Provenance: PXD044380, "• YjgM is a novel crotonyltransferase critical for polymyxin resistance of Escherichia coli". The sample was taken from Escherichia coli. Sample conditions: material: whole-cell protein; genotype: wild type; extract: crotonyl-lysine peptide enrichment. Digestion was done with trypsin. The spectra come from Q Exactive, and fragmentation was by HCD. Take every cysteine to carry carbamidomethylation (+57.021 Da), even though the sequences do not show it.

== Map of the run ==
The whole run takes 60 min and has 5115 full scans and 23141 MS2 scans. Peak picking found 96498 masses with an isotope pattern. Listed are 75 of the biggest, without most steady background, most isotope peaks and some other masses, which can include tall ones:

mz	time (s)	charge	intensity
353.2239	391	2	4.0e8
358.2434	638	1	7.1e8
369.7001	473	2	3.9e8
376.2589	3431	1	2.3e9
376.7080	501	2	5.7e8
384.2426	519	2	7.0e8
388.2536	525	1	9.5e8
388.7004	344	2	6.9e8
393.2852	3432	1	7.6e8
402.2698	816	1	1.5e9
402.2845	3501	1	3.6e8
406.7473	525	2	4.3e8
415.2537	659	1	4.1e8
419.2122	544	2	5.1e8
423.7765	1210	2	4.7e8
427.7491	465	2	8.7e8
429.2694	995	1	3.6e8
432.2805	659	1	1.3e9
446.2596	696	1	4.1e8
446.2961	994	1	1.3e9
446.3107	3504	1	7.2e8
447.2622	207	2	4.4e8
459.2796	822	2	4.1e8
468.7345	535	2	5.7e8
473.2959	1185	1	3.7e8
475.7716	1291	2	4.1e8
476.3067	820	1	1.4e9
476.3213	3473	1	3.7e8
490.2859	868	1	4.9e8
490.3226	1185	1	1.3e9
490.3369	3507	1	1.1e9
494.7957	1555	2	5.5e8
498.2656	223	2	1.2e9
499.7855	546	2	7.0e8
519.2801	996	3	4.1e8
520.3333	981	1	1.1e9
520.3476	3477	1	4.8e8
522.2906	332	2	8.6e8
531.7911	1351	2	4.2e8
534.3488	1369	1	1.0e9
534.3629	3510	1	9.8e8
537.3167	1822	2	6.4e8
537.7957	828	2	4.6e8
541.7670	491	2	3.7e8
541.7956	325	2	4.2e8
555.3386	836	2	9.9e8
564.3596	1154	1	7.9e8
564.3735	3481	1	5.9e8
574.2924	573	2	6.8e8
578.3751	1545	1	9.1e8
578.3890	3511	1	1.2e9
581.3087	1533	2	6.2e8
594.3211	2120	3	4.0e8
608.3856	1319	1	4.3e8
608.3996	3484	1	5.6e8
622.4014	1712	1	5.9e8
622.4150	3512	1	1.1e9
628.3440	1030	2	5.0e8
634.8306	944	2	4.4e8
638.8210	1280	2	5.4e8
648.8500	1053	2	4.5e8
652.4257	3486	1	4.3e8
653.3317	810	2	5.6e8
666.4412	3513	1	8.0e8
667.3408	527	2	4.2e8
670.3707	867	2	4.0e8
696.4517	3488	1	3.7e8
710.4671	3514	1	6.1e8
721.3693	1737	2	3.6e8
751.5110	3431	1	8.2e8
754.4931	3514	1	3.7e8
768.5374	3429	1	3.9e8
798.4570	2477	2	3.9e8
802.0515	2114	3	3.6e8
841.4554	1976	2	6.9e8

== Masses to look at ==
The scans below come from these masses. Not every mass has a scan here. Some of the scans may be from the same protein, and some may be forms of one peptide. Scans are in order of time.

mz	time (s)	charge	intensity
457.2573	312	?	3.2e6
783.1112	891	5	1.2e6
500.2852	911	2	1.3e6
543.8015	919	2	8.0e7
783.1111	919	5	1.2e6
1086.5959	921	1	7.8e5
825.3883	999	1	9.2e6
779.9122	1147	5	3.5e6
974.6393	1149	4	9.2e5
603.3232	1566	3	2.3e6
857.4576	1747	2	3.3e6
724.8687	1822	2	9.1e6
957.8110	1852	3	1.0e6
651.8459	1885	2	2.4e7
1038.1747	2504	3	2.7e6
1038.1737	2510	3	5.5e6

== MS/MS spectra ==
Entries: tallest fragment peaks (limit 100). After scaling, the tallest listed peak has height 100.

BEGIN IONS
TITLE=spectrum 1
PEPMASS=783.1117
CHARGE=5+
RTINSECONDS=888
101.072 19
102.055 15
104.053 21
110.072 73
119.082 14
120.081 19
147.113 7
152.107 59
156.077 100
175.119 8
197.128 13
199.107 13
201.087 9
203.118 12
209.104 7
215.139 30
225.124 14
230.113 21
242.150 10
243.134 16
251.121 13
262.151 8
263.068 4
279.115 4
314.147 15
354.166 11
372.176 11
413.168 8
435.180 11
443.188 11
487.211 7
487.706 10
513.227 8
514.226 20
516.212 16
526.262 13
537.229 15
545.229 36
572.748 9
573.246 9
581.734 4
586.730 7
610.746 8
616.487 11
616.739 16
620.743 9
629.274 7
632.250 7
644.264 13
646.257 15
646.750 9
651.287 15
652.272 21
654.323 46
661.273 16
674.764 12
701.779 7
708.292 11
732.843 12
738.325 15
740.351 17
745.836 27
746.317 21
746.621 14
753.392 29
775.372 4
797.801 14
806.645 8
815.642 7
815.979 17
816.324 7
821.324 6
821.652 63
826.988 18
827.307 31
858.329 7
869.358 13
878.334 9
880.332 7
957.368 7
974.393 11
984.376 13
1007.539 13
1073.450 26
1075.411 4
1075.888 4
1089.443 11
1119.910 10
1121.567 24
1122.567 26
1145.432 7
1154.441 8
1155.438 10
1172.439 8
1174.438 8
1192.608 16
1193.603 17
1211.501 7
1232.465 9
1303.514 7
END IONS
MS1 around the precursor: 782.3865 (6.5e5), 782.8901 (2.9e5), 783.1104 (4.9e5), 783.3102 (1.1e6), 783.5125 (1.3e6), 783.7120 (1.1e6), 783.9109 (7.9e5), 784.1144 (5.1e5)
Best candidate: FMAHGK[Crotonyl]SMDM[Oxidation]TQPEGEHSAHEGMEGMDMSHAESAH (confidence 55%); alternatively FMAHGK[Crotonyl]SM[Oxidation]DMTQPEGEHSAHEGMEGMDMSHAESAH (confidence 45%)
Protein: Cytochrome bo(3) ubiquinol oxidase subunit 2 (cyoA, P0ABJ1)
Peak labels (top candidate): 101.072 (imm Q) | 102.055 (imm E) | 104.053 (imm M) | 110.072 (imm H) | 120.081 (imm F) | 156.077 (y1) | 209.104 (y2-H2O) | 251.121 (a2) | 279.115 (b2) | 314.147 (y3) | 413.168 (internal-PEGE) | 435.180 (y8++) | 443.188 (y4) | 487.211 (b4) | 514.226 (y5) | 516.212 (b13+++) | 537.229 (b9++) | 586.730 (y11++) | 610.746 (b10++) | 651.287 (y6) | 652.272 (b11-H2O++) | 661.273 (b11++) | 738.325 (y7) | 740.351 (b6) | 821.652 (y23+++) | 869.358 (y8) | 878.334 (y16++) | 957.368 (y18++) | 984.376 (y9) | 1073.450 (b9) | 1154.441 (y11-H2O) | 1155.438 (y11-H2O iso1) | 1172.439 (y11) | 1174.438 (y22-H2O++) | 1303.514 (b11-H2O)

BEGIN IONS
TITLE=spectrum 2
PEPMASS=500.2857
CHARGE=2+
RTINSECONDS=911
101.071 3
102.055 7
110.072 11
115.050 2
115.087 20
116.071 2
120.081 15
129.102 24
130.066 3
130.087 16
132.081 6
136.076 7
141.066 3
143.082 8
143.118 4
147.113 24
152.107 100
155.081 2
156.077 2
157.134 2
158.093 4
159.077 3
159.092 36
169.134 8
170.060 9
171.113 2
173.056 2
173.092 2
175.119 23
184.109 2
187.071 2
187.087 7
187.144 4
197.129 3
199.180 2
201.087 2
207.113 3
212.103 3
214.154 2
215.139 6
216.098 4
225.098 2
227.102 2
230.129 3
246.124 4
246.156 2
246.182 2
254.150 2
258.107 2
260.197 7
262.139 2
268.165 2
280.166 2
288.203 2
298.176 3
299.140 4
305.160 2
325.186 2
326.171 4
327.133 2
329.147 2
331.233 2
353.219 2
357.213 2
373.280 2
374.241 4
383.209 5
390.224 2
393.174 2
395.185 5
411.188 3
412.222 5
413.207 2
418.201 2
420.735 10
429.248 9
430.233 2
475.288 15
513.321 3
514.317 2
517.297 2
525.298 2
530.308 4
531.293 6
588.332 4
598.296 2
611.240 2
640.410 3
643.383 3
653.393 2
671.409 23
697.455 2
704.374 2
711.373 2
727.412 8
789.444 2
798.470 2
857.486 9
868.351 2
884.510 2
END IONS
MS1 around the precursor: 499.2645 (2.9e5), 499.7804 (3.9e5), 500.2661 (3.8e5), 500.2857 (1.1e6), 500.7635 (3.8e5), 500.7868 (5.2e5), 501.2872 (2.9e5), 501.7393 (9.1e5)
Best candidate: AAWK[Crotonyl]TNIK (confidence 99%)
Protein: Phosphate-binding protein PstS (pstS, P0AG82)
Peak labels: 115.087 (a2) | 129.102 (y1-H2O) | 130.087 (y1-NH3) | 143.082 (b2) | 147.113 (y1) | 159.092 (imm W) | 260.197 (y2) | 357.213 (y3-NH3) | 374.241 (y3) | 412.222 (internal-K[Crotonyl]TN) | 420.735 (y6-NH3++) | 429.248 (y6++) | 475.288 (y4) | 598.296 (internal-WK[Crotonyl]TN) | 653.393 (y5-H2O) | 671.409 (y5) | 857.486 (y6)

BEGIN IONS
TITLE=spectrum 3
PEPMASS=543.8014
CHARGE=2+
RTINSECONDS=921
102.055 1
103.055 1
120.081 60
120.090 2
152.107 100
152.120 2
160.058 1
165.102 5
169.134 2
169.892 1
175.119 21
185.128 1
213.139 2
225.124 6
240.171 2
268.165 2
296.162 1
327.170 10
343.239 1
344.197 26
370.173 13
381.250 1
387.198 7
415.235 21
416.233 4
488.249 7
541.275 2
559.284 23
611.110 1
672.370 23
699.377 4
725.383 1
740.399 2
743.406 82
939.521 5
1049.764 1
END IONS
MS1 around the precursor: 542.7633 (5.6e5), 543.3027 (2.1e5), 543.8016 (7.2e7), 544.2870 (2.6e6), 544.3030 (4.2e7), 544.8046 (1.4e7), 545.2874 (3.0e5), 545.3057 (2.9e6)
Best candidate: FK[Crotonyl]AIATPDR (confidence 99%)
Protein: Cytochrome bo(3) ubiquinol oxidase subunit 2 (cyoA, P0ABJ1)
Peak labels: 120.081 (imm F) | 175.119 (y1) | 185.128 (internal-AI) | 240.171 (internal-K[Crotonyl]A-CO) | 268.165 (internal-K[Crotonyl]A) | 327.170 (b2-NH3) | 344.197 (b2) | 370.173 (y3-NH3) | 381.250 (internal-K[Crotonyl]AI) | 387.198 (y3) | 415.235 (b3) | 488.249 (y4) | 541.275 (y5-H2O) | 559.284 (y5) | 672.370 (y6) | 743.406 (y7) | 939.521 (y8)

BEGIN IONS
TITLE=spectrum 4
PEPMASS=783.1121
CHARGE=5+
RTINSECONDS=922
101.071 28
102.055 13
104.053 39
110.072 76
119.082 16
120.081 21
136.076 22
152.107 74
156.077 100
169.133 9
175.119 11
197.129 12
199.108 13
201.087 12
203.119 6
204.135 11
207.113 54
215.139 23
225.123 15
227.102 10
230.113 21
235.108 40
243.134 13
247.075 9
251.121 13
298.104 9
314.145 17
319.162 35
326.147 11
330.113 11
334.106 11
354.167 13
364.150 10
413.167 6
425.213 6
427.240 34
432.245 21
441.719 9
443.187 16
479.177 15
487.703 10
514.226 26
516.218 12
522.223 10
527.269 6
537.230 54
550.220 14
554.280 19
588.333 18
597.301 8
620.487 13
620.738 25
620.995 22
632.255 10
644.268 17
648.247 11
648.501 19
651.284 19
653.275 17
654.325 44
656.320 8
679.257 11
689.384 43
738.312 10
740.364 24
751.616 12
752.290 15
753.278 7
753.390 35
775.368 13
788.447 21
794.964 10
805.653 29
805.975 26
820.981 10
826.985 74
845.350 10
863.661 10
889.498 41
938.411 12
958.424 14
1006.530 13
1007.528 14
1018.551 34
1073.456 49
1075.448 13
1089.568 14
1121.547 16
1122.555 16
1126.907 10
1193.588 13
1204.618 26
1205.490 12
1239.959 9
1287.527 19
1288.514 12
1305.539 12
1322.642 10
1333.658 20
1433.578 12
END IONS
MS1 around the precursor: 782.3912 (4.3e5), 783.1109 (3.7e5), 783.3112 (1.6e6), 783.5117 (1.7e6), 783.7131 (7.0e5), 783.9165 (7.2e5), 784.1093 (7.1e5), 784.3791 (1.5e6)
Best candidate: FMAHGK[Crotonyl]SMDMTQPEGEHSAHEGMEGM[Oxidation]DMSHAESAH (confidence 35%); alternatively FMAHGK[Crotonyl]SMDMTQPEGEHSAHEGM[Oxidation]EGMDMSHAESAH (confidence 30%); alternatively FMAHGK[Crotonyl]SMDMTQPEGEHSAHEGMEGMDM[Oxidation]SHAESAH (confidence 20%)
Protein: Cytochrome bo(3) ubiquinol oxidase subunit 2 (cyoA, P0ABJ1)
Peak labels (top candidate): 101.071 (imm Q) | 102.055 (imm E) | 104.053 (imm M) | 110.072 (imm H) | 120.081 (imm F) | 156.077 (y1) | 235.108 (b4-H2O++) | 251.121 (a2) | 314.145 (y3) | 326.147 (y6++) | 334.106 (internal-SMD) | 413.167 (internal-PEGE) | 443.187 (y4) | 514.226 (y5) | 537.230 (b9++) | 644.268 (b11-H2O++) | 651.284 (y6) | 653.275 (b11++) | 738.312 (y7) | 740.364 (b6) | 751.616 (y21+++) | 753.278 (y14++) | 826.985 (y23+++) | 958.424 (b8) | 1073.456 (b9) | 1126.907 (y21++) | 1239.959 (y23++) | 1287.527 (b11-H2O) | 1288.514 (b11-NH3) | 1305.539 (b11) | 1433.578 (b12)

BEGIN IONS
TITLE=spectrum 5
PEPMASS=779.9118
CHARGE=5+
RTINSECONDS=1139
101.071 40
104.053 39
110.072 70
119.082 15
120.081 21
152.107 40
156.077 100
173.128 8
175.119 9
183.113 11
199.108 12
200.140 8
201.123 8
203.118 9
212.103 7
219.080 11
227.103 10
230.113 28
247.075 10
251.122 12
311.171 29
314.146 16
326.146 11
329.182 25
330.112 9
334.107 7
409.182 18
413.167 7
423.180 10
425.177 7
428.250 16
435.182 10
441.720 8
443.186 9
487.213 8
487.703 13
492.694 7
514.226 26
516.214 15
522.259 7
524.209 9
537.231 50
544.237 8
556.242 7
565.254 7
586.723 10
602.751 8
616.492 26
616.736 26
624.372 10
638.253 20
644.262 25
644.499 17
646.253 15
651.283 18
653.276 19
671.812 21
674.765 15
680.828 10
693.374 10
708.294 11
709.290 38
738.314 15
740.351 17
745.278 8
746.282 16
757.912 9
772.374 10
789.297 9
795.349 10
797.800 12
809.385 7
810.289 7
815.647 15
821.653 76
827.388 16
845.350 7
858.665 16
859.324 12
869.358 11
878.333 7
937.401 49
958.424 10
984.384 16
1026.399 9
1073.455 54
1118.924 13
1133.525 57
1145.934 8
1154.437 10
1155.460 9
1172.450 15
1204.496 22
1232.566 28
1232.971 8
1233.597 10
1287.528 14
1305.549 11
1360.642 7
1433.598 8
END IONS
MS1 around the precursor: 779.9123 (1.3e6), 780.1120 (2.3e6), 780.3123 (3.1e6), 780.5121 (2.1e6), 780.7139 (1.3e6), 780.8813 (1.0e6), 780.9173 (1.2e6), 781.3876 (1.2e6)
Best candidate: FMAHGK[Crotonyl]SMDMTQPEGEHSAHEGMEGMDMSHAESAH (confidence 99%)
Protein: Cytochrome bo(3) ubiquinol oxidase subunit 2 (cyoA, P0ABJ1)
Peak labels: 101.071 (imm Q) | 104.053 (imm M) | 110.072 (imm H) | 120.081 (imm F) | 156.077 (y1) | 199.108 (internal-PE-CO) | 212.103 (internal-TQ-H2O) | 219.080 (internal-SM) | 227.103 (internal-PE) | 230.113 (internal-TQ) | 247.075 (internal-MD) | 251.122 (a2) | 314.146 (y3) | 326.146 (y6++) | 334.107 (internal-SMD) | 413.167 (internal-PEGE) | 425.177 (y4-H2O) | 435.182 (y8++) | 443.186 (y4) | 487.213 (b4) | 492.694 (y9++) | 514.226 (y5) | 537.231 (b9++) | 544.237 (b5) | 586.723 (y11++) | 602.751 (b10++) | 644.262 (b11-H2O++) | 651.283 (y6) | 653.276 (b11++) | 708.294 (b12-H2O++) | 738.314 (y7) | 740.351 (b6) | 745.278 (y14++) | 746.282 (y21+++) | 789.297 (y22+++) | 809.385 (b7-H2O) | 821.653 (y23+++) | 827.388 (b7) | 869.358 (y8) | 878.333 (y16++) | 958.424 (b8) | 984.384 (y9) | 1073.455 (b9) | 1118.924 (y21++) | 1154.437 (y11-H2O) | 1172.450 (y11) | 1204.496 (b10) | 1287.528 (b11-H2O) | 1305.549 (b11) | 1433.598 (b12)

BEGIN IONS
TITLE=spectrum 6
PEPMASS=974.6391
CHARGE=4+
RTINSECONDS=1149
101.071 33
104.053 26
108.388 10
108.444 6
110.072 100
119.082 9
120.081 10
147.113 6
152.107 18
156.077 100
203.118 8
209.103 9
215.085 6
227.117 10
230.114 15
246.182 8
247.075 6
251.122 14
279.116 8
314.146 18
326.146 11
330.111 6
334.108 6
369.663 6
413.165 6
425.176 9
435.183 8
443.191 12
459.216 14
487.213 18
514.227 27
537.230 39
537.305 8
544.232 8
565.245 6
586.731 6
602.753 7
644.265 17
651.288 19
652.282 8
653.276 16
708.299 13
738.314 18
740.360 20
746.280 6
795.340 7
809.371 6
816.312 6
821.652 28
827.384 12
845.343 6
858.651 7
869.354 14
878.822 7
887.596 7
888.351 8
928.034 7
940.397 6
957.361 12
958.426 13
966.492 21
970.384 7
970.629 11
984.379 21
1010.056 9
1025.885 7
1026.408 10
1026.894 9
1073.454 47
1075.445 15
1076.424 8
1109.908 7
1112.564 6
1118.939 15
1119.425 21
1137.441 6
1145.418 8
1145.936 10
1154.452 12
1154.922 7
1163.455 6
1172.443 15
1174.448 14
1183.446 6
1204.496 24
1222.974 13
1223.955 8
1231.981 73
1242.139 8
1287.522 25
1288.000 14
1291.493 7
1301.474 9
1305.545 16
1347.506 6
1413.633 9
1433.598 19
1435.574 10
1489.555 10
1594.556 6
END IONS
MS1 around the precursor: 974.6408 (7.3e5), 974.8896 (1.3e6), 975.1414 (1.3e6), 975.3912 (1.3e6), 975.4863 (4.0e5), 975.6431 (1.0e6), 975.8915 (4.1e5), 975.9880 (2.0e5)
The same neutral mass as scan 5, in a different charge state and at about the same time. The peaks in common include that scan's y8, y8++, y9, y11, y11++, y21++, y21+++ and y23+++.
Best candidate: FMAHGK[Crotonyl]SMDMTQPEGEHSAHEGMEGMDMSHAESAH (confidence 99%)
Protein: Cytochrome bo(3) ubiquinol oxidase subunit 2 (cyoA, P0ABJ1)
Peak labels: 101.071 (imm Q) | 104.053 (imm M) | 110.072 (imm H) | 120.081 (imm F) | 156.077 (y1) | 209.103 (y2-H2O) | 227.117 (y2) | 230.114 (internal-TQ) | 247.075 (internal-MD) | 251.122 (a2) | 279.116 (b2) | 314.146 (y3) | 326.146 (y6++) | 334.108 (internal-SMD) | 369.663 (y7++) | 413.165 (internal-PEGE) | 425.176 (y4-H2O) | 435.183 (y8++) | 443.191 (y4) | 459.216 (a4) | 487.213 (b4) | 514.227 (y5) | 537.230 (b9++) | 544.232 (b5) | 586.731 (y11++) | 602.753 (b10++) | 644.265 (b11-H2O++) | 651.288 (y6) | 653.276 (b11++) | 708.299 (b12-H2O++) | 738.314 (y7) | 740.360 (b6) | 746.280 (y21+++) | 809.371 (b7-H2O) | 821.652 (y23+++) | 827.384 (b7) | 869.354 (y8) | 957.361 (y18++) | 958.426 (b8) | 970.384 (precursor-NH3++++) | 970.629 (precursor-NH3++++ iso1) | 984.379 (y9) | 1025.885 (y19++) | 1026.408 (b18-H2O++) | 1073.454 (b9) | 1109.908 (y21-H2O++) | 1118.939 (y21++) | 1154.452 (y11-H2O) | 1172.443 (y11) | 1174.448 (y22-H2O++) | 1183.446 (y22++) | 1204.496 (b10) | 1222.974 (y23-H2O++) | 1231.981 (y23++) | 1287.522 (b11-H2O) | 1301.474 (y12) | 1305.545 (b11) | 1433.598 (b12) | 1489.555 (y14)

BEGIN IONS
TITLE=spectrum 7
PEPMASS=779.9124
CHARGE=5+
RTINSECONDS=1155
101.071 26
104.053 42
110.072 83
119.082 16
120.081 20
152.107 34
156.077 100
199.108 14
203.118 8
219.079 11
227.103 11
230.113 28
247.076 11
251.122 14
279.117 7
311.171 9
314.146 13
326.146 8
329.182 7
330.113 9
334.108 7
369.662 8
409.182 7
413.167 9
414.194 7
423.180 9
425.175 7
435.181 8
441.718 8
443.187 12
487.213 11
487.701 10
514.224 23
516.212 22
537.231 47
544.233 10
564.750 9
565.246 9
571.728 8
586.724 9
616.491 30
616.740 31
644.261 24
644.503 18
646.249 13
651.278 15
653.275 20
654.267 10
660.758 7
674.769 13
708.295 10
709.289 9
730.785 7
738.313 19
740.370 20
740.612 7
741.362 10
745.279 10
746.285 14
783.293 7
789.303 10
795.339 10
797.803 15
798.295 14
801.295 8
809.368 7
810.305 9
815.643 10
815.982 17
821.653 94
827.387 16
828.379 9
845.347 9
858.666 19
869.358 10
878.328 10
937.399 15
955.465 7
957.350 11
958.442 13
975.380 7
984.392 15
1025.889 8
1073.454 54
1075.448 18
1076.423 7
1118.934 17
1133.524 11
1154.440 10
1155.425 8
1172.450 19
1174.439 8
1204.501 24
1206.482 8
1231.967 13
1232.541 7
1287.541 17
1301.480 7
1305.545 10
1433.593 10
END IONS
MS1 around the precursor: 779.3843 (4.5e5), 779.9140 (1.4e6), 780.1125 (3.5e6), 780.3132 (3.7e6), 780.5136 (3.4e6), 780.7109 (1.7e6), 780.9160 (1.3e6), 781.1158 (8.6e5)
Same neutral mass as scan 6, in a different charge state and at about the same time. Recurring here: scan 6's y11++, y12, y18++, y19++, y21++, y21+++, y23++ and y23+++.
Best candidate: FMAHGK[Crotonyl]SMDMTQPEGEHSAHEGMEGMDMSHAESAH (confidence 99%)
Protein: Cytochrome bo(3) ubiquinol oxidase subunit 2 (cyoA, P0ABJ1)
Peak labels: 101.071 (imm Q) | 104.053 (imm M) | 110.072 (imm H) | 120.081 (imm F) | 156.077 (y1) | 199.108 (internal-PE-CO) | 219.079 (internal-SM) | 227.103 (internal-PE) | 230.113 (internal-TQ) | 247.076 (internal-MD) | 251.122 (a2) | 279.117 (b2) | 314.146 (y3) | 326.146 (y6++) | 334.108 (internal-SMD) | 369.662 (y7++) | 413.167 (internal-PEGE) | 414.194 (b7++) | 425.175 (y4-H2O) | 435.181 (y8++) | 443.187 (y4) | 487.213 (b4) | 514.224 (y5) | 537.231 (b9++) | 544.233 (b5) | 586.724 (y11++) | 644.261 (b11-H2O++) | 651.278 (y6) | 653.275 (b11++) | 708.295 (b12-H2O++) | 738.313 (y7) | 745.279 (y14++) | 746.285 (y21+++) | 789.303 (y22+++) | 809.368 (b7-H2O) | 821.653 (y23+++) | 827.387 (b7) | 869.358 (y8) | 878.328 (y16++) | 957.350 (y18++) | 958.442 (b8) | 984.392 (y9) | 1025.889 (y19++) | 1073.454 (b9) | 1118.934 (y21++) | 1154.440 (y11-H2O) | 1172.450 (y11) | 1174.439 (y22-H2O++) | 1204.501 (b10) | 1206.482 (y33+++) | 1231.967 (y23++) | 1287.541 (b11-H2O) | 1301.480 (y12) | 1305.545 (b11) | 1433.593 (b12)

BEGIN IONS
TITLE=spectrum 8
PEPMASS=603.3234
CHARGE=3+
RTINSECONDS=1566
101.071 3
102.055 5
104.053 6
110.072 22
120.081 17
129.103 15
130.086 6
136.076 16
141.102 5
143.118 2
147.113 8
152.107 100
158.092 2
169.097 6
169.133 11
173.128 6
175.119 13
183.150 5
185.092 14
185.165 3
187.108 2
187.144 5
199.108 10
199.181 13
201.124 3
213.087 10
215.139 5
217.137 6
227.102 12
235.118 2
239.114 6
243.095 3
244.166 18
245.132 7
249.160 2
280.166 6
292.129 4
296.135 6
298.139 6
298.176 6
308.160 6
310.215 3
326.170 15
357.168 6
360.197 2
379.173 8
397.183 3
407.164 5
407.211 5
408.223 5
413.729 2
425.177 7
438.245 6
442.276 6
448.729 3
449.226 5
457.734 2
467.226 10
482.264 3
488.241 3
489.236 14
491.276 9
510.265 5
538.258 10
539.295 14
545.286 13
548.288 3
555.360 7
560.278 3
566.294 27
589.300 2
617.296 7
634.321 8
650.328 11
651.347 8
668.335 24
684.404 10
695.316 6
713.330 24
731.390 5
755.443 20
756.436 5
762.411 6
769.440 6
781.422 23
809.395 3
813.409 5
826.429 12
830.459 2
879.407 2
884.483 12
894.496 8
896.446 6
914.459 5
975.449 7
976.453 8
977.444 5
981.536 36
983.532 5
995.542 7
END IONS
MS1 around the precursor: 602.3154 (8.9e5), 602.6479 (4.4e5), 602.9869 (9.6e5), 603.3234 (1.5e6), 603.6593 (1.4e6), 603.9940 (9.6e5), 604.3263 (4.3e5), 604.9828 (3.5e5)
Best candidate: DPIYQK[Crotonyl]TLIETGHPK (confidence 98%)
Protein: Signal peptidase I (lepB, P00803)
Peak labels: 101.071 (imm Q) | 102.055 (imm E) | 110.072 (imm H) | 129.103 (y1-H2O) | 130.086 (y1-NH3) | 136.076 (imm Y) | 147.113 (y1) | 185.092 (a2) | 213.087 (b2) | 244.166 (y2) | 296.135 (internal-TGH) | 298.176 (a3) | 308.160 (b3-H2O) | 326.170 (b3) | 407.211 (b6++) | 425.177 (internal-ETGH) | 438.245 (y4) | 448.729 (b7-H2O++) | 449.226 (b7-NH3++) | 457.734 (b7++) | 489.236 (b4) | 539.295 (y5) | 589.300 (a5) | 617.296 (b5) | 650.328 (y6-H2O) | 668.335 (y6) | 781.422 (y7) | 813.409 (b6) | 894.496 (y8) | 896.446 (b7-H2O) | 914.459 (b7) | 995.542 (y9)

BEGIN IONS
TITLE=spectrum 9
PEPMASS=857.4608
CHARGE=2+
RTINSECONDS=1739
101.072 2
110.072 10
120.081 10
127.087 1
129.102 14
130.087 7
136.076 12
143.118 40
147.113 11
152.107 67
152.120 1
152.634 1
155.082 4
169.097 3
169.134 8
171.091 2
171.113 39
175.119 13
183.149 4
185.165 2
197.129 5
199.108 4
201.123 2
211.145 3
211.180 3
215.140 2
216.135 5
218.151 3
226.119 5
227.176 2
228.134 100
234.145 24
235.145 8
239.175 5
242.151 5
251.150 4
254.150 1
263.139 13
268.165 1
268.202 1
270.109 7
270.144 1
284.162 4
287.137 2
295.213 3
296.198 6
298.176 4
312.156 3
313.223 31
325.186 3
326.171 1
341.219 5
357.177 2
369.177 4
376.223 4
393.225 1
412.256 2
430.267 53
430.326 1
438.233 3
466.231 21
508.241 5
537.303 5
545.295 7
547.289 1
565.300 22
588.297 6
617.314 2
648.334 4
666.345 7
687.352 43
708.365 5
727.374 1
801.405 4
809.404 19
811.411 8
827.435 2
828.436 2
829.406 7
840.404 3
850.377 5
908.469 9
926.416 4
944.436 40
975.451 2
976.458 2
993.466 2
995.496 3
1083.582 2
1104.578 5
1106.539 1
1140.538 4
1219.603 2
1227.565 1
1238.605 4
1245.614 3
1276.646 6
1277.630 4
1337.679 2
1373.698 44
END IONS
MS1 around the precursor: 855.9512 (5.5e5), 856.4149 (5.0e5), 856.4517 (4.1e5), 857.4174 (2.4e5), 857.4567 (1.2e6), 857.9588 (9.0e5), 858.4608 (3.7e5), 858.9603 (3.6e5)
Best candidate: AVGLPGDK[Crotonyl]VTYDPVSK (confidence 99%)
Protein: Signal peptidase I (lepB, P00803)
Peak labels: 127.087 (internal-PG-CO) | 129.102 (y1-H2O) | 130.087 (y1-NH3) | 136.076 (imm Y) | 143.118 (a2) | 147.113 (y1) | 155.082 (internal-PG) | 169.134 (internal-PV-CO) | 171.113 (b2) | 183.149 (internal-LP-CO) | 197.129 (internal-PV) | 201.123 (internal-VT) | 211.145 (internal-LP) | 216.135 (y2-H2O) | 228.134 (b3) | 234.145 (y2) | 268.165 (internal-GLP) | 268.202 (internal-K[Crotonyl]V-CO) | 270.109 (internal-PGD) | 284.162 (internal-PVS) | 296.198 (internal-K[Crotonyl]V) | 312.156 (internal-DK[Crotonyl]) | 313.223 (a4) | 325.186 (internal-GLPG) | 341.219 (b4) | 369.177 (internal-GDK[Crotonyl]) | 412.256 (y4-H2O) | 430.267 (y4) | 466.231 (internal-PGDK[Crotonyl]) | 545.295 (y5) | 565.300 (internal-PGDK[Crotonyl]V) | 666.345 (internal-PGDK[Crotonyl]VT) | 687.352 (y12++) | 809.404 (y7) | 908.469 (y8) | 1276.646 (y11) | 1373.698 (y12)

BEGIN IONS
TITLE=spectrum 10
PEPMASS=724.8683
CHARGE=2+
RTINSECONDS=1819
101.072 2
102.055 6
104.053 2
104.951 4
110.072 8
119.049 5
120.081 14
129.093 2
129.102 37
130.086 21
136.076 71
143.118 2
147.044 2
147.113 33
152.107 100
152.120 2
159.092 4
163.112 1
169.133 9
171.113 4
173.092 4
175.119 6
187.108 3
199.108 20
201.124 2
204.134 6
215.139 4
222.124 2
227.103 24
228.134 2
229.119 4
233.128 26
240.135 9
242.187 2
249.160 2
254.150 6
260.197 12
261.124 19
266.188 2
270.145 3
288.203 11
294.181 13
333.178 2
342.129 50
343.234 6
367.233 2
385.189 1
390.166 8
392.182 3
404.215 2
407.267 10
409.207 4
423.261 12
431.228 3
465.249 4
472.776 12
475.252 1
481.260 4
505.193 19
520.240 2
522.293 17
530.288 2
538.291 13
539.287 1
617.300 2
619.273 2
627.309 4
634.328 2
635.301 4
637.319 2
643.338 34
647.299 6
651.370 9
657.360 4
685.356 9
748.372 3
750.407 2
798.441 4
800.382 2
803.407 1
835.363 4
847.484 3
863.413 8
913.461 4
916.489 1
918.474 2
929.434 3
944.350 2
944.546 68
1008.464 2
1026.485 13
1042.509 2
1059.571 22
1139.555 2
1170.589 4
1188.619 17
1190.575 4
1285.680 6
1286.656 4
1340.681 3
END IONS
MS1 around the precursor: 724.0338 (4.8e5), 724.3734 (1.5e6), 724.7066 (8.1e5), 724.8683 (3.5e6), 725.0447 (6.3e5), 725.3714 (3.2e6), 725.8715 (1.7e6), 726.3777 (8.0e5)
Best candidate: YPEDPK[Crotonyl]LDYIK (confidence 99%)
Protein: Signal peptidase I (lepB, P00803)
Peak labels: 102.055 (imm E) | 129.102 (y1-H2O) | 130.086 (y1-NH3) | 136.076 (imm Y) | 147.113 (y1) | 199.108 (internal-PE-CO) | 201.124 (internal-LD-CO) | 227.103 (internal-PE) | 229.119 (internal-LD) | 233.128 (a2) | 242.187 (y2-H2O) | 260.197 (y2) | 261.124 (b2) | 266.188 (internal-PK[Crotonyl]-CO) | 294.181 (internal-PK[Crotonyl]) | 342.129 (internal-PED) | 390.166 (b3) | 392.182 (internal-LDY) | 407.267 (internal-PK[Crotonyl]L) | 409.207 (internal-DPK[Crotonyl]) | 423.261 (y3) | 472.776 (y7++) | 505.193 (b4) | 522.293 (internal-DPK[Crotonyl]L) | 530.288 (y8++) | 538.291 (y4) | 634.328 (y10-H2O++) | 635.301 (internal-PEDPK[Crotonyl]) | 643.338 (y10++) | 651.370 (y5) | 685.356 (internal-PK[Crotonyl]LDY) | 798.441 (internal-PK[Crotonyl]LDYI) | 847.484 (y6) | 944.546 (y7) | 1008.464 (b8-H2O) | 1026.485 (b8) | 1059.571 (y8) | 1188.619 (y9) | 1285.680 (y10)

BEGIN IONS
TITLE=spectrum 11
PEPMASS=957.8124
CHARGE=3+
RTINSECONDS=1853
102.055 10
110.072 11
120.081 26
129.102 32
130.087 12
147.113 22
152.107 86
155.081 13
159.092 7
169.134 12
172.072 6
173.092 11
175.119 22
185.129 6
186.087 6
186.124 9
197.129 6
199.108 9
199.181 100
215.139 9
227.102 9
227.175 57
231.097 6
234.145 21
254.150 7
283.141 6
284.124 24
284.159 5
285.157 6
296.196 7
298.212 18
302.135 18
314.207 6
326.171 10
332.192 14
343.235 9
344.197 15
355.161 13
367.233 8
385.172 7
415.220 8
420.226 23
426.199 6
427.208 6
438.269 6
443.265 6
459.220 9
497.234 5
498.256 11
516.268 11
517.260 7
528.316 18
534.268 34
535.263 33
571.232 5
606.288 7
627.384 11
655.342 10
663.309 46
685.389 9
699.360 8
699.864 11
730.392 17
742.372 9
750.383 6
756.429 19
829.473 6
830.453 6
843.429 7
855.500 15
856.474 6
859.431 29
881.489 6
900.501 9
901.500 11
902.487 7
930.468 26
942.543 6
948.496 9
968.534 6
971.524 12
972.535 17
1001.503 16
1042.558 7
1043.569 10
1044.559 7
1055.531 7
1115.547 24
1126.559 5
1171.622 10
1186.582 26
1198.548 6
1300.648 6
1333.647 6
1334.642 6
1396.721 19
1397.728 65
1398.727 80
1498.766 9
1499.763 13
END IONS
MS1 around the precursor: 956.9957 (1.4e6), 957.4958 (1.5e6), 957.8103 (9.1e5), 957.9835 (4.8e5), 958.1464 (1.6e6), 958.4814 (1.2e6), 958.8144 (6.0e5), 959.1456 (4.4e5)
Best candidate: LISADGKPVSPTEENFANAAK[Crotonyl]GADWSK (confidence 99%)
Protein: Phosphate-binding protein PstS (pstS, P0AG82)
Peak labels: 102.055 (imm E) | 120.081 (imm F) | 129.102 (y1-H2O) | 130.087 (y1-NH3) | 147.113 (y1) | 159.092 (imm W) | 199.181 (a2) | 227.175 (b2) | 234.145 (y2) | 284.159 (internal-PVS) | 296.196 (b3-H2O) | 314.207 (b3) | 367.233 (b4-H2O) | 420.226 (y3) | 571.232 (internal-PTEEN) | 606.288 (y5) | 663.309 (y6) | 685.389 (b7) | 843.429 (b16++) | 859.431 (y7) | 930.468 (y8) | 968.534 (b10) | 1001.503 (y9) | 1115.547 (y10) | 1186.582 (y11) | 1333.647 (y12) | 1334.642 (y12 iso1)

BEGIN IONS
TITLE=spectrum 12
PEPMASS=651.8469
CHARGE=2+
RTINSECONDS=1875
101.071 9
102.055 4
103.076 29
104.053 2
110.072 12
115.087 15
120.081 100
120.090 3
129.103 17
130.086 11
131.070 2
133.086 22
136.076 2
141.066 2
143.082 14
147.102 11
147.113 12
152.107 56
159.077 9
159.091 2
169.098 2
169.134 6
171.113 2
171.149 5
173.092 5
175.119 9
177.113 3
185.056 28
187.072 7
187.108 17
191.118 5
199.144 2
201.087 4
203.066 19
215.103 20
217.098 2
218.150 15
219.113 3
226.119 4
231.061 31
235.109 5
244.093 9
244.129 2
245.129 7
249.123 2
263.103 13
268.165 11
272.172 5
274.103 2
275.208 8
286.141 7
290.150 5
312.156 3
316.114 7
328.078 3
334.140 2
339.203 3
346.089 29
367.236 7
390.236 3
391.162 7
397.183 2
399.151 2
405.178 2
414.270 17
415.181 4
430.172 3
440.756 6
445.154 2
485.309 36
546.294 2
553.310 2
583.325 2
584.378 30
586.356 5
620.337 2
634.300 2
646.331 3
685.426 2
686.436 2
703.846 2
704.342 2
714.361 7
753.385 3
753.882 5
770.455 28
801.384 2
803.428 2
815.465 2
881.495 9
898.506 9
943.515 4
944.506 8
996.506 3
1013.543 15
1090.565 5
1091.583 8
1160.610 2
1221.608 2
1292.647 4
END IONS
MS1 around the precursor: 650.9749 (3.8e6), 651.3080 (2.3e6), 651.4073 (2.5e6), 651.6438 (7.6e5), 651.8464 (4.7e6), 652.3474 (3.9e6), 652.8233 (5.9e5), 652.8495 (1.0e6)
Best candidate: AAFDQWVAK[Crotonyl]AK (confidence 99%)
Protein: Cytochrome bo(3) ubiquinol oxidase subunit 2 (cyoA, P0ABJ1)
Peak labels: 101.071 (imm Q) | 115.087 (a2) | 120.081 (imm F) | 129.103 (y1-H2O) | 130.086 (y1-NH3) | 143.082 (b2) | 147.113 (y1) | 159.091 (imm W) | 218.150 (y2) | 290.150 (b3) | 334.140 (internal-AFD) | 339.203 (internal-AK[Crotonyl]A) | 367.236 (internal-VAK[Crotonyl]) | 391.162 (internal-FDQ) | 405.178 (b4) | 414.270 (y3) | 430.172 (internal-DQW) | 485.309 (y4) | 553.310 (internal-WVAK[Crotonyl]) | 584.378 (y5) | 770.455 (y6) | 881.495 (y7-NH3) | 1013.543 (y8) | 1160.610 (y9)

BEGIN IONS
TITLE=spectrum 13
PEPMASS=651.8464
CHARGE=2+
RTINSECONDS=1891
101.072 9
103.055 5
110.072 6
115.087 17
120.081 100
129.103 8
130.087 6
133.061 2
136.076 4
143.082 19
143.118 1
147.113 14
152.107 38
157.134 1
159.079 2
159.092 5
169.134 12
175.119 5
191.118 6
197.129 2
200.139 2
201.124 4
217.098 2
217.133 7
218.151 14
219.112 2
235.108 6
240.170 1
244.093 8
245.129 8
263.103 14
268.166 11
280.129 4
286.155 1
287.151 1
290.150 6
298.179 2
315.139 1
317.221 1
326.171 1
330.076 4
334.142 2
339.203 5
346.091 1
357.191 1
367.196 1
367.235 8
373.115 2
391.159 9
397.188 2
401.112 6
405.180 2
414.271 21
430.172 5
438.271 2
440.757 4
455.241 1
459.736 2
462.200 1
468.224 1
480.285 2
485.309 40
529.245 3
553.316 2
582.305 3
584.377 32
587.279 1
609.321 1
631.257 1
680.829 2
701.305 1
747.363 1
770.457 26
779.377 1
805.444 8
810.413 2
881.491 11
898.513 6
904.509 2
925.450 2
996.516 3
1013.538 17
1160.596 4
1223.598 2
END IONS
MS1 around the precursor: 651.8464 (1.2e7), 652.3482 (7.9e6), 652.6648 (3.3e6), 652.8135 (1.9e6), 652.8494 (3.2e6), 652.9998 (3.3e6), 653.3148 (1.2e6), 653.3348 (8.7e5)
Same precursor as scan 12 and at about the same time. Shared peaks include scan 12's b4, y1, y2, y3, y4, y5, y6 and y8.
Best candidate: AAFDQWVAK[Crotonyl]AK (confidence 99%)
Protein: Cytochrome bo(3) ubiquinol oxidase subunit 2 (cyoA, P0ABJ1)
Peak labels: 101.072 (imm Q) | 115.087 (a2) | 120.081 (imm F) | 129.103 (y1-H2O) | 130.087 (y1-NH3) | 143.082 (b2) | 147.113 (y1) | 159.092 (imm W) | 191.118 (internal-AF-CO) | 200.139 (y2-H2O) | 201.124 (y2-NH3) | 218.151 (y2) | 219.112 (internal-AF) | 235.108 (internal-FD-CO) | 240.170 (internal-AK[Crotonyl]-CO) | 244.093 (internal-DQ) | 263.103 (internal-FD) | 268.166 (internal-AK[Crotonyl]) | 286.155 (internal-WV) | 290.150 (b3) | 334.142 (internal-AFD) | 339.203 (internal-AK[Crotonyl]A) | 357.191 (internal-WVA) | 367.235 (internal-VAK[Crotonyl]) | 391.159 (internal-FDQ) | 405.180 (b4) | 414.271 (y3) | 430.172 (internal-DQW) | 438.271 (internal-VAK[Crotonyl]A) | 462.200 (internal-AFDQ) | 485.309 (y4) | 529.245 (internal-DQWV) | 553.316 (internal-WVAK[Crotonyl]) | 584.377 (y5) | 701.305 (b6-H2O) | 770.457 (y6) | 881.491 (y7-NH3) | 898.513 (y7) | 996.516 (y8-NH3) | 1013.538 (y8)

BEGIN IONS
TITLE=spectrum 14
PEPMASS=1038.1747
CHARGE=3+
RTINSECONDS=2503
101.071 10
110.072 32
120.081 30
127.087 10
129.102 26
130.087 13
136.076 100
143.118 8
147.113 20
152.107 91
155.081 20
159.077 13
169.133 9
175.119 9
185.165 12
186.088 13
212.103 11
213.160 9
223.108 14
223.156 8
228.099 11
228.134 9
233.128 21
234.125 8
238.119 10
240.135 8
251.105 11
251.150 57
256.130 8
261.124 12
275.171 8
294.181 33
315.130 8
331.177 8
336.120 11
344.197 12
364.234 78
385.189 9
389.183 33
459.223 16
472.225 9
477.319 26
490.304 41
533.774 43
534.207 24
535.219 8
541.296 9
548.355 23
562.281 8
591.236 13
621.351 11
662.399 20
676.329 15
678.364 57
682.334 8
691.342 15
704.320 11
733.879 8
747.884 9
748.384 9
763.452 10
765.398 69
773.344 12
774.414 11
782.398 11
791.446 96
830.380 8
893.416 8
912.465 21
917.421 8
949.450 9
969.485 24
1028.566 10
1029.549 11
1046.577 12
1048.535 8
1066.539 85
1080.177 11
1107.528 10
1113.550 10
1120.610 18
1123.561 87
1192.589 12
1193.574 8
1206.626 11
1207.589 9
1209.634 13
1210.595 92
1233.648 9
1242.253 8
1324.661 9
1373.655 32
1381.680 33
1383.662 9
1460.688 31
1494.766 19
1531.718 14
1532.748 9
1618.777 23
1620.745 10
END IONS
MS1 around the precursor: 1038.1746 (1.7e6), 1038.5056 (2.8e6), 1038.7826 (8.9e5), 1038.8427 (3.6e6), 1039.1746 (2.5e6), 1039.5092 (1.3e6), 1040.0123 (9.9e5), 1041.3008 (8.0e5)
Best candidate: LHLIANEPGTYDGISASYSGPGFSGMK[Crotonyl]FK (confidence 99%)
Protein: Cytochrome bo(3) ubiquinol oxidase subunit 2 (cyoA, P0ABJ1)
Peak labels: 110.072 (imm H) | 120.081 (imm F) | 127.087 (internal-PG-CO) | 129.102 (y1-H2O) | 130.087 (y1-NH3) | 136.076 (imm Y) | 147.113 (y1) | 155.081 (internal-PG) | 159.077 (internal-GT) | 186.088 (internal-AN) | 212.103 (internal-GPG) | 223.108 (internal-SY-CO) | 223.156 (a2) | 238.119 (internal-PGT-H2O) | 251.105 (internal-SY) | 251.150 (b2) | 256.130 (internal-PGT) | 294.181 (y2) | 315.130 (internal-ANE) | 331.177 (y5-NH3++) | 336.120 (internal-YDG) | 344.197 (internal-K[Crotonyl]F) | 364.234 (b3) | 385.189 (internal-GMK[Crotonyl]) | 389.183 (internal-PGFS) | 472.225 (internal-SGMK[Crotonyl]) | 477.319 (b4) | 490.304 (y3) | 533.774 (y9++) | 548.355 (b5) | 562.281 (y10++) | 662.399 (b6) | 678.364 (y5) | 682.334 (b13-H2O++) | 691.342 (b13++) | 747.884 (b14++) | 748.384 (b14++ iso1) | 763.452 (a7) | 765.398 (y6) | 774.414 (b7-NH3) | 782.398 (b15-H2O++) | 791.446 (b7) | 912.465 (y7) | 969.485 (y8) | 1048.535 (y9-H2O) | 1066.539 (y9) | 1123.561 (y10) | 1192.589 (b11-NH3) | 1193.574 (y11-NH3) | 1209.634 (b11) | 1210.595 (y11) | 1324.661 (b12) | 1373.655 (y12) | 1381.680 (b13) | 1460.688 (y13) | 1494.766 (b14) | 1531.718 (y14)

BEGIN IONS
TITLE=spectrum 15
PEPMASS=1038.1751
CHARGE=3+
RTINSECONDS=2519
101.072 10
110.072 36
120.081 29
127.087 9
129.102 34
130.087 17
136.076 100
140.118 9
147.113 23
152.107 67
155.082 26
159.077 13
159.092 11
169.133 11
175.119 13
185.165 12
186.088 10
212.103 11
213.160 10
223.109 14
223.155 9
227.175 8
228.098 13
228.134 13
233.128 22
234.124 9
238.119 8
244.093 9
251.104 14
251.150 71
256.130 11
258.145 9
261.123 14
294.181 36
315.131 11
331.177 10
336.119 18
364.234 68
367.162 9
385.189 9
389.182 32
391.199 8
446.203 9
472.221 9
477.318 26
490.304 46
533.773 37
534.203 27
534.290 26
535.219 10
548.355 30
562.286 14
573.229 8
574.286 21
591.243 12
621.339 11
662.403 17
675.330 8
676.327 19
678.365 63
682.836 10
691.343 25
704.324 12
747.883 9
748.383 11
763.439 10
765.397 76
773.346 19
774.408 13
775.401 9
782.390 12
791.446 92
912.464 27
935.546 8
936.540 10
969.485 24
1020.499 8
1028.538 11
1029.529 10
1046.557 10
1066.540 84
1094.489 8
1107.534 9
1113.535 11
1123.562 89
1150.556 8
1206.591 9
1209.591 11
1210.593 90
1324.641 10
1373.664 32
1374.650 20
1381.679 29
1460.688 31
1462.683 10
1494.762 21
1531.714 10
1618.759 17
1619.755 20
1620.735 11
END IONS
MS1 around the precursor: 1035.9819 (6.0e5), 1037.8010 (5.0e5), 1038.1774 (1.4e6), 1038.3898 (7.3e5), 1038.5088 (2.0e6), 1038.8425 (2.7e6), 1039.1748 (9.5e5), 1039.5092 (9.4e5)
The same precursor as scan 14 and at about the same time. The peaks in common include scan 14's y9, y9++, y10, y10++, y11, y12, y13 and y14.
Best candidate: LHLIANEPGTYDGISASYSGPGFSGMK[Crotonyl]FK (confidence 99%)
Protein: Cytochrome bo(3) ubiquinol oxidase subunit 2 (cyoA, P0ABJ1)
Peak labels: 110.072 (imm H) | 120.081 (imm F) | 127.087 (internal-PG-CO) | 129.102 (y1-H2O) | 130.087 (y1-NH3) | 136.076 (imm Y) | 147.113 (y1) | 155.082 (internal-PG) | 159.077 (internal-GT) | 186.088 (internal-AN) | 212.103 (internal-GPG) | 223.109 (internal-SY-CO) | 223.155 (a2) | 227.175 (internal-LI) | 238.119 (internal-PGT-H2O) | 244.093 (internal-NE) | 251.104 (internal-SY) | 251.150 (b2) | 256.130 (internal-PGT) | 258.145 (internal-GIS) | 294.181 (y2) | 315.131 (internal-ANE) | 331.177 (y5-NH3++) | 336.119 (internal-YDG) | 364.234 (b3) | 385.189 (internal-GMK[Crotonyl]) | 389.182 (internal-PGFS) | 446.203 (internal-PGFSG) | 472.221 (internal-SGMK[Crotonyl]) | 477.318 (b4) | 490.304 (y3) | 533.773 (y9++) | 548.355 (b5) | 562.286 (y10++) | 591.243 (internal-PGTYDG) | 621.339 (y4) | 662.403 (b6) | 678.365 (y5) | 691.343 (b13++) | 747.883 (b14++) | 748.383 (b14++ iso1) | 765.397 (y6) | 774.408 (b7-NH3) | 782.390 (b15-H2O++) | 791.446 (b7) | 912.464 (y7) | 969.485 (y8) | 1029.529 (b10-NH3) | 1046.557 (b10) | 1066.540 (y9) | 1123.562 (y10) | 1210.593 (y11) | 1373.664 (y12) | 1381.679 (b13) | 1460.688 (y13) | 1494.762 (b14) | 1531.714 (y14) | 1618.759 (y15) | 1619.755 (y15 iso1)

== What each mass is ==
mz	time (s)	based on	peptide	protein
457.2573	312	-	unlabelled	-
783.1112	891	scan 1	FMAHGK[Crotonyl]SMDM[Oxidation]TQPEGEHSAHEGMEGMDMSHAESAH (site uncertain)	cyoA
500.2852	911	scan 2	AAWK[Crotonyl]TNIK	pstS
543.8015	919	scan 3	FK[Crotonyl]AIATPDR	cyoA
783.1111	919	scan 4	FMAHGK[Crotonyl]SMDMTQPEGEHSAHEGMEGM[Oxidation]DMSHAESAH (site uncertain)	cyoA
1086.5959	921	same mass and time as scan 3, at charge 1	FK[Crotonyl]AIATPDR	cyoA
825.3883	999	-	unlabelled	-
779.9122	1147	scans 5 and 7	FMAHGK[Crotonyl]SMDMTQPEGEHSAHEGMEGMDMSHAESAH	cyoA
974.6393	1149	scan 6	FMAHGK[Crotonyl]SMDMTQPEGEHSAHEGMEGMDMSHAESAH	cyoA
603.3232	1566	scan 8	DPIYQK[Crotonyl]TLIETGHPK	lepB
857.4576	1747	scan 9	AVGLPGDK[Crotonyl]VTYDPVSK	lepB
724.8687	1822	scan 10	YPEDPK[Crotonyl]LDYIK	lepB
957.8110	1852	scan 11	LISADGKPVSPTEENFANAAK[Crotonyl]GADWSK	pstS
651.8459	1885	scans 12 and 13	AAFDQWVAK[Crotonyl]AK	cyoA
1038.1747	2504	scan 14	LHLIANEPGTYDGISASYSGPGFSGMK[Crotonyl]FK	cyoA
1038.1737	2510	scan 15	LHLIANEPGTYDGISASYSGPGFSGMK[Crotonyl]FK	cyoA

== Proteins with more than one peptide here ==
- Scans 1, 3, 4, 5, 6, 7, 12, 13, 14 and 15: 4 peptides of Cytochrome bo(3) ubiquinol oxidase subunit 2 (cyoA, P0ABJ1). These scans cover residues 193-239 and 281-315 of its 315 residues.
- Scans 2 and 11: 2 peptides of Phosphate-binding protein PstS (pstS, P0AG82). These scans cover residues 234-260 and 331-338 of its 346 residues.
- Scans 8, 9 and 10: 3 peptides of Signal peptidase I (lepB, P00803). These scans cover residues 113-127, 136-146 and 148-163 of its 324 residues.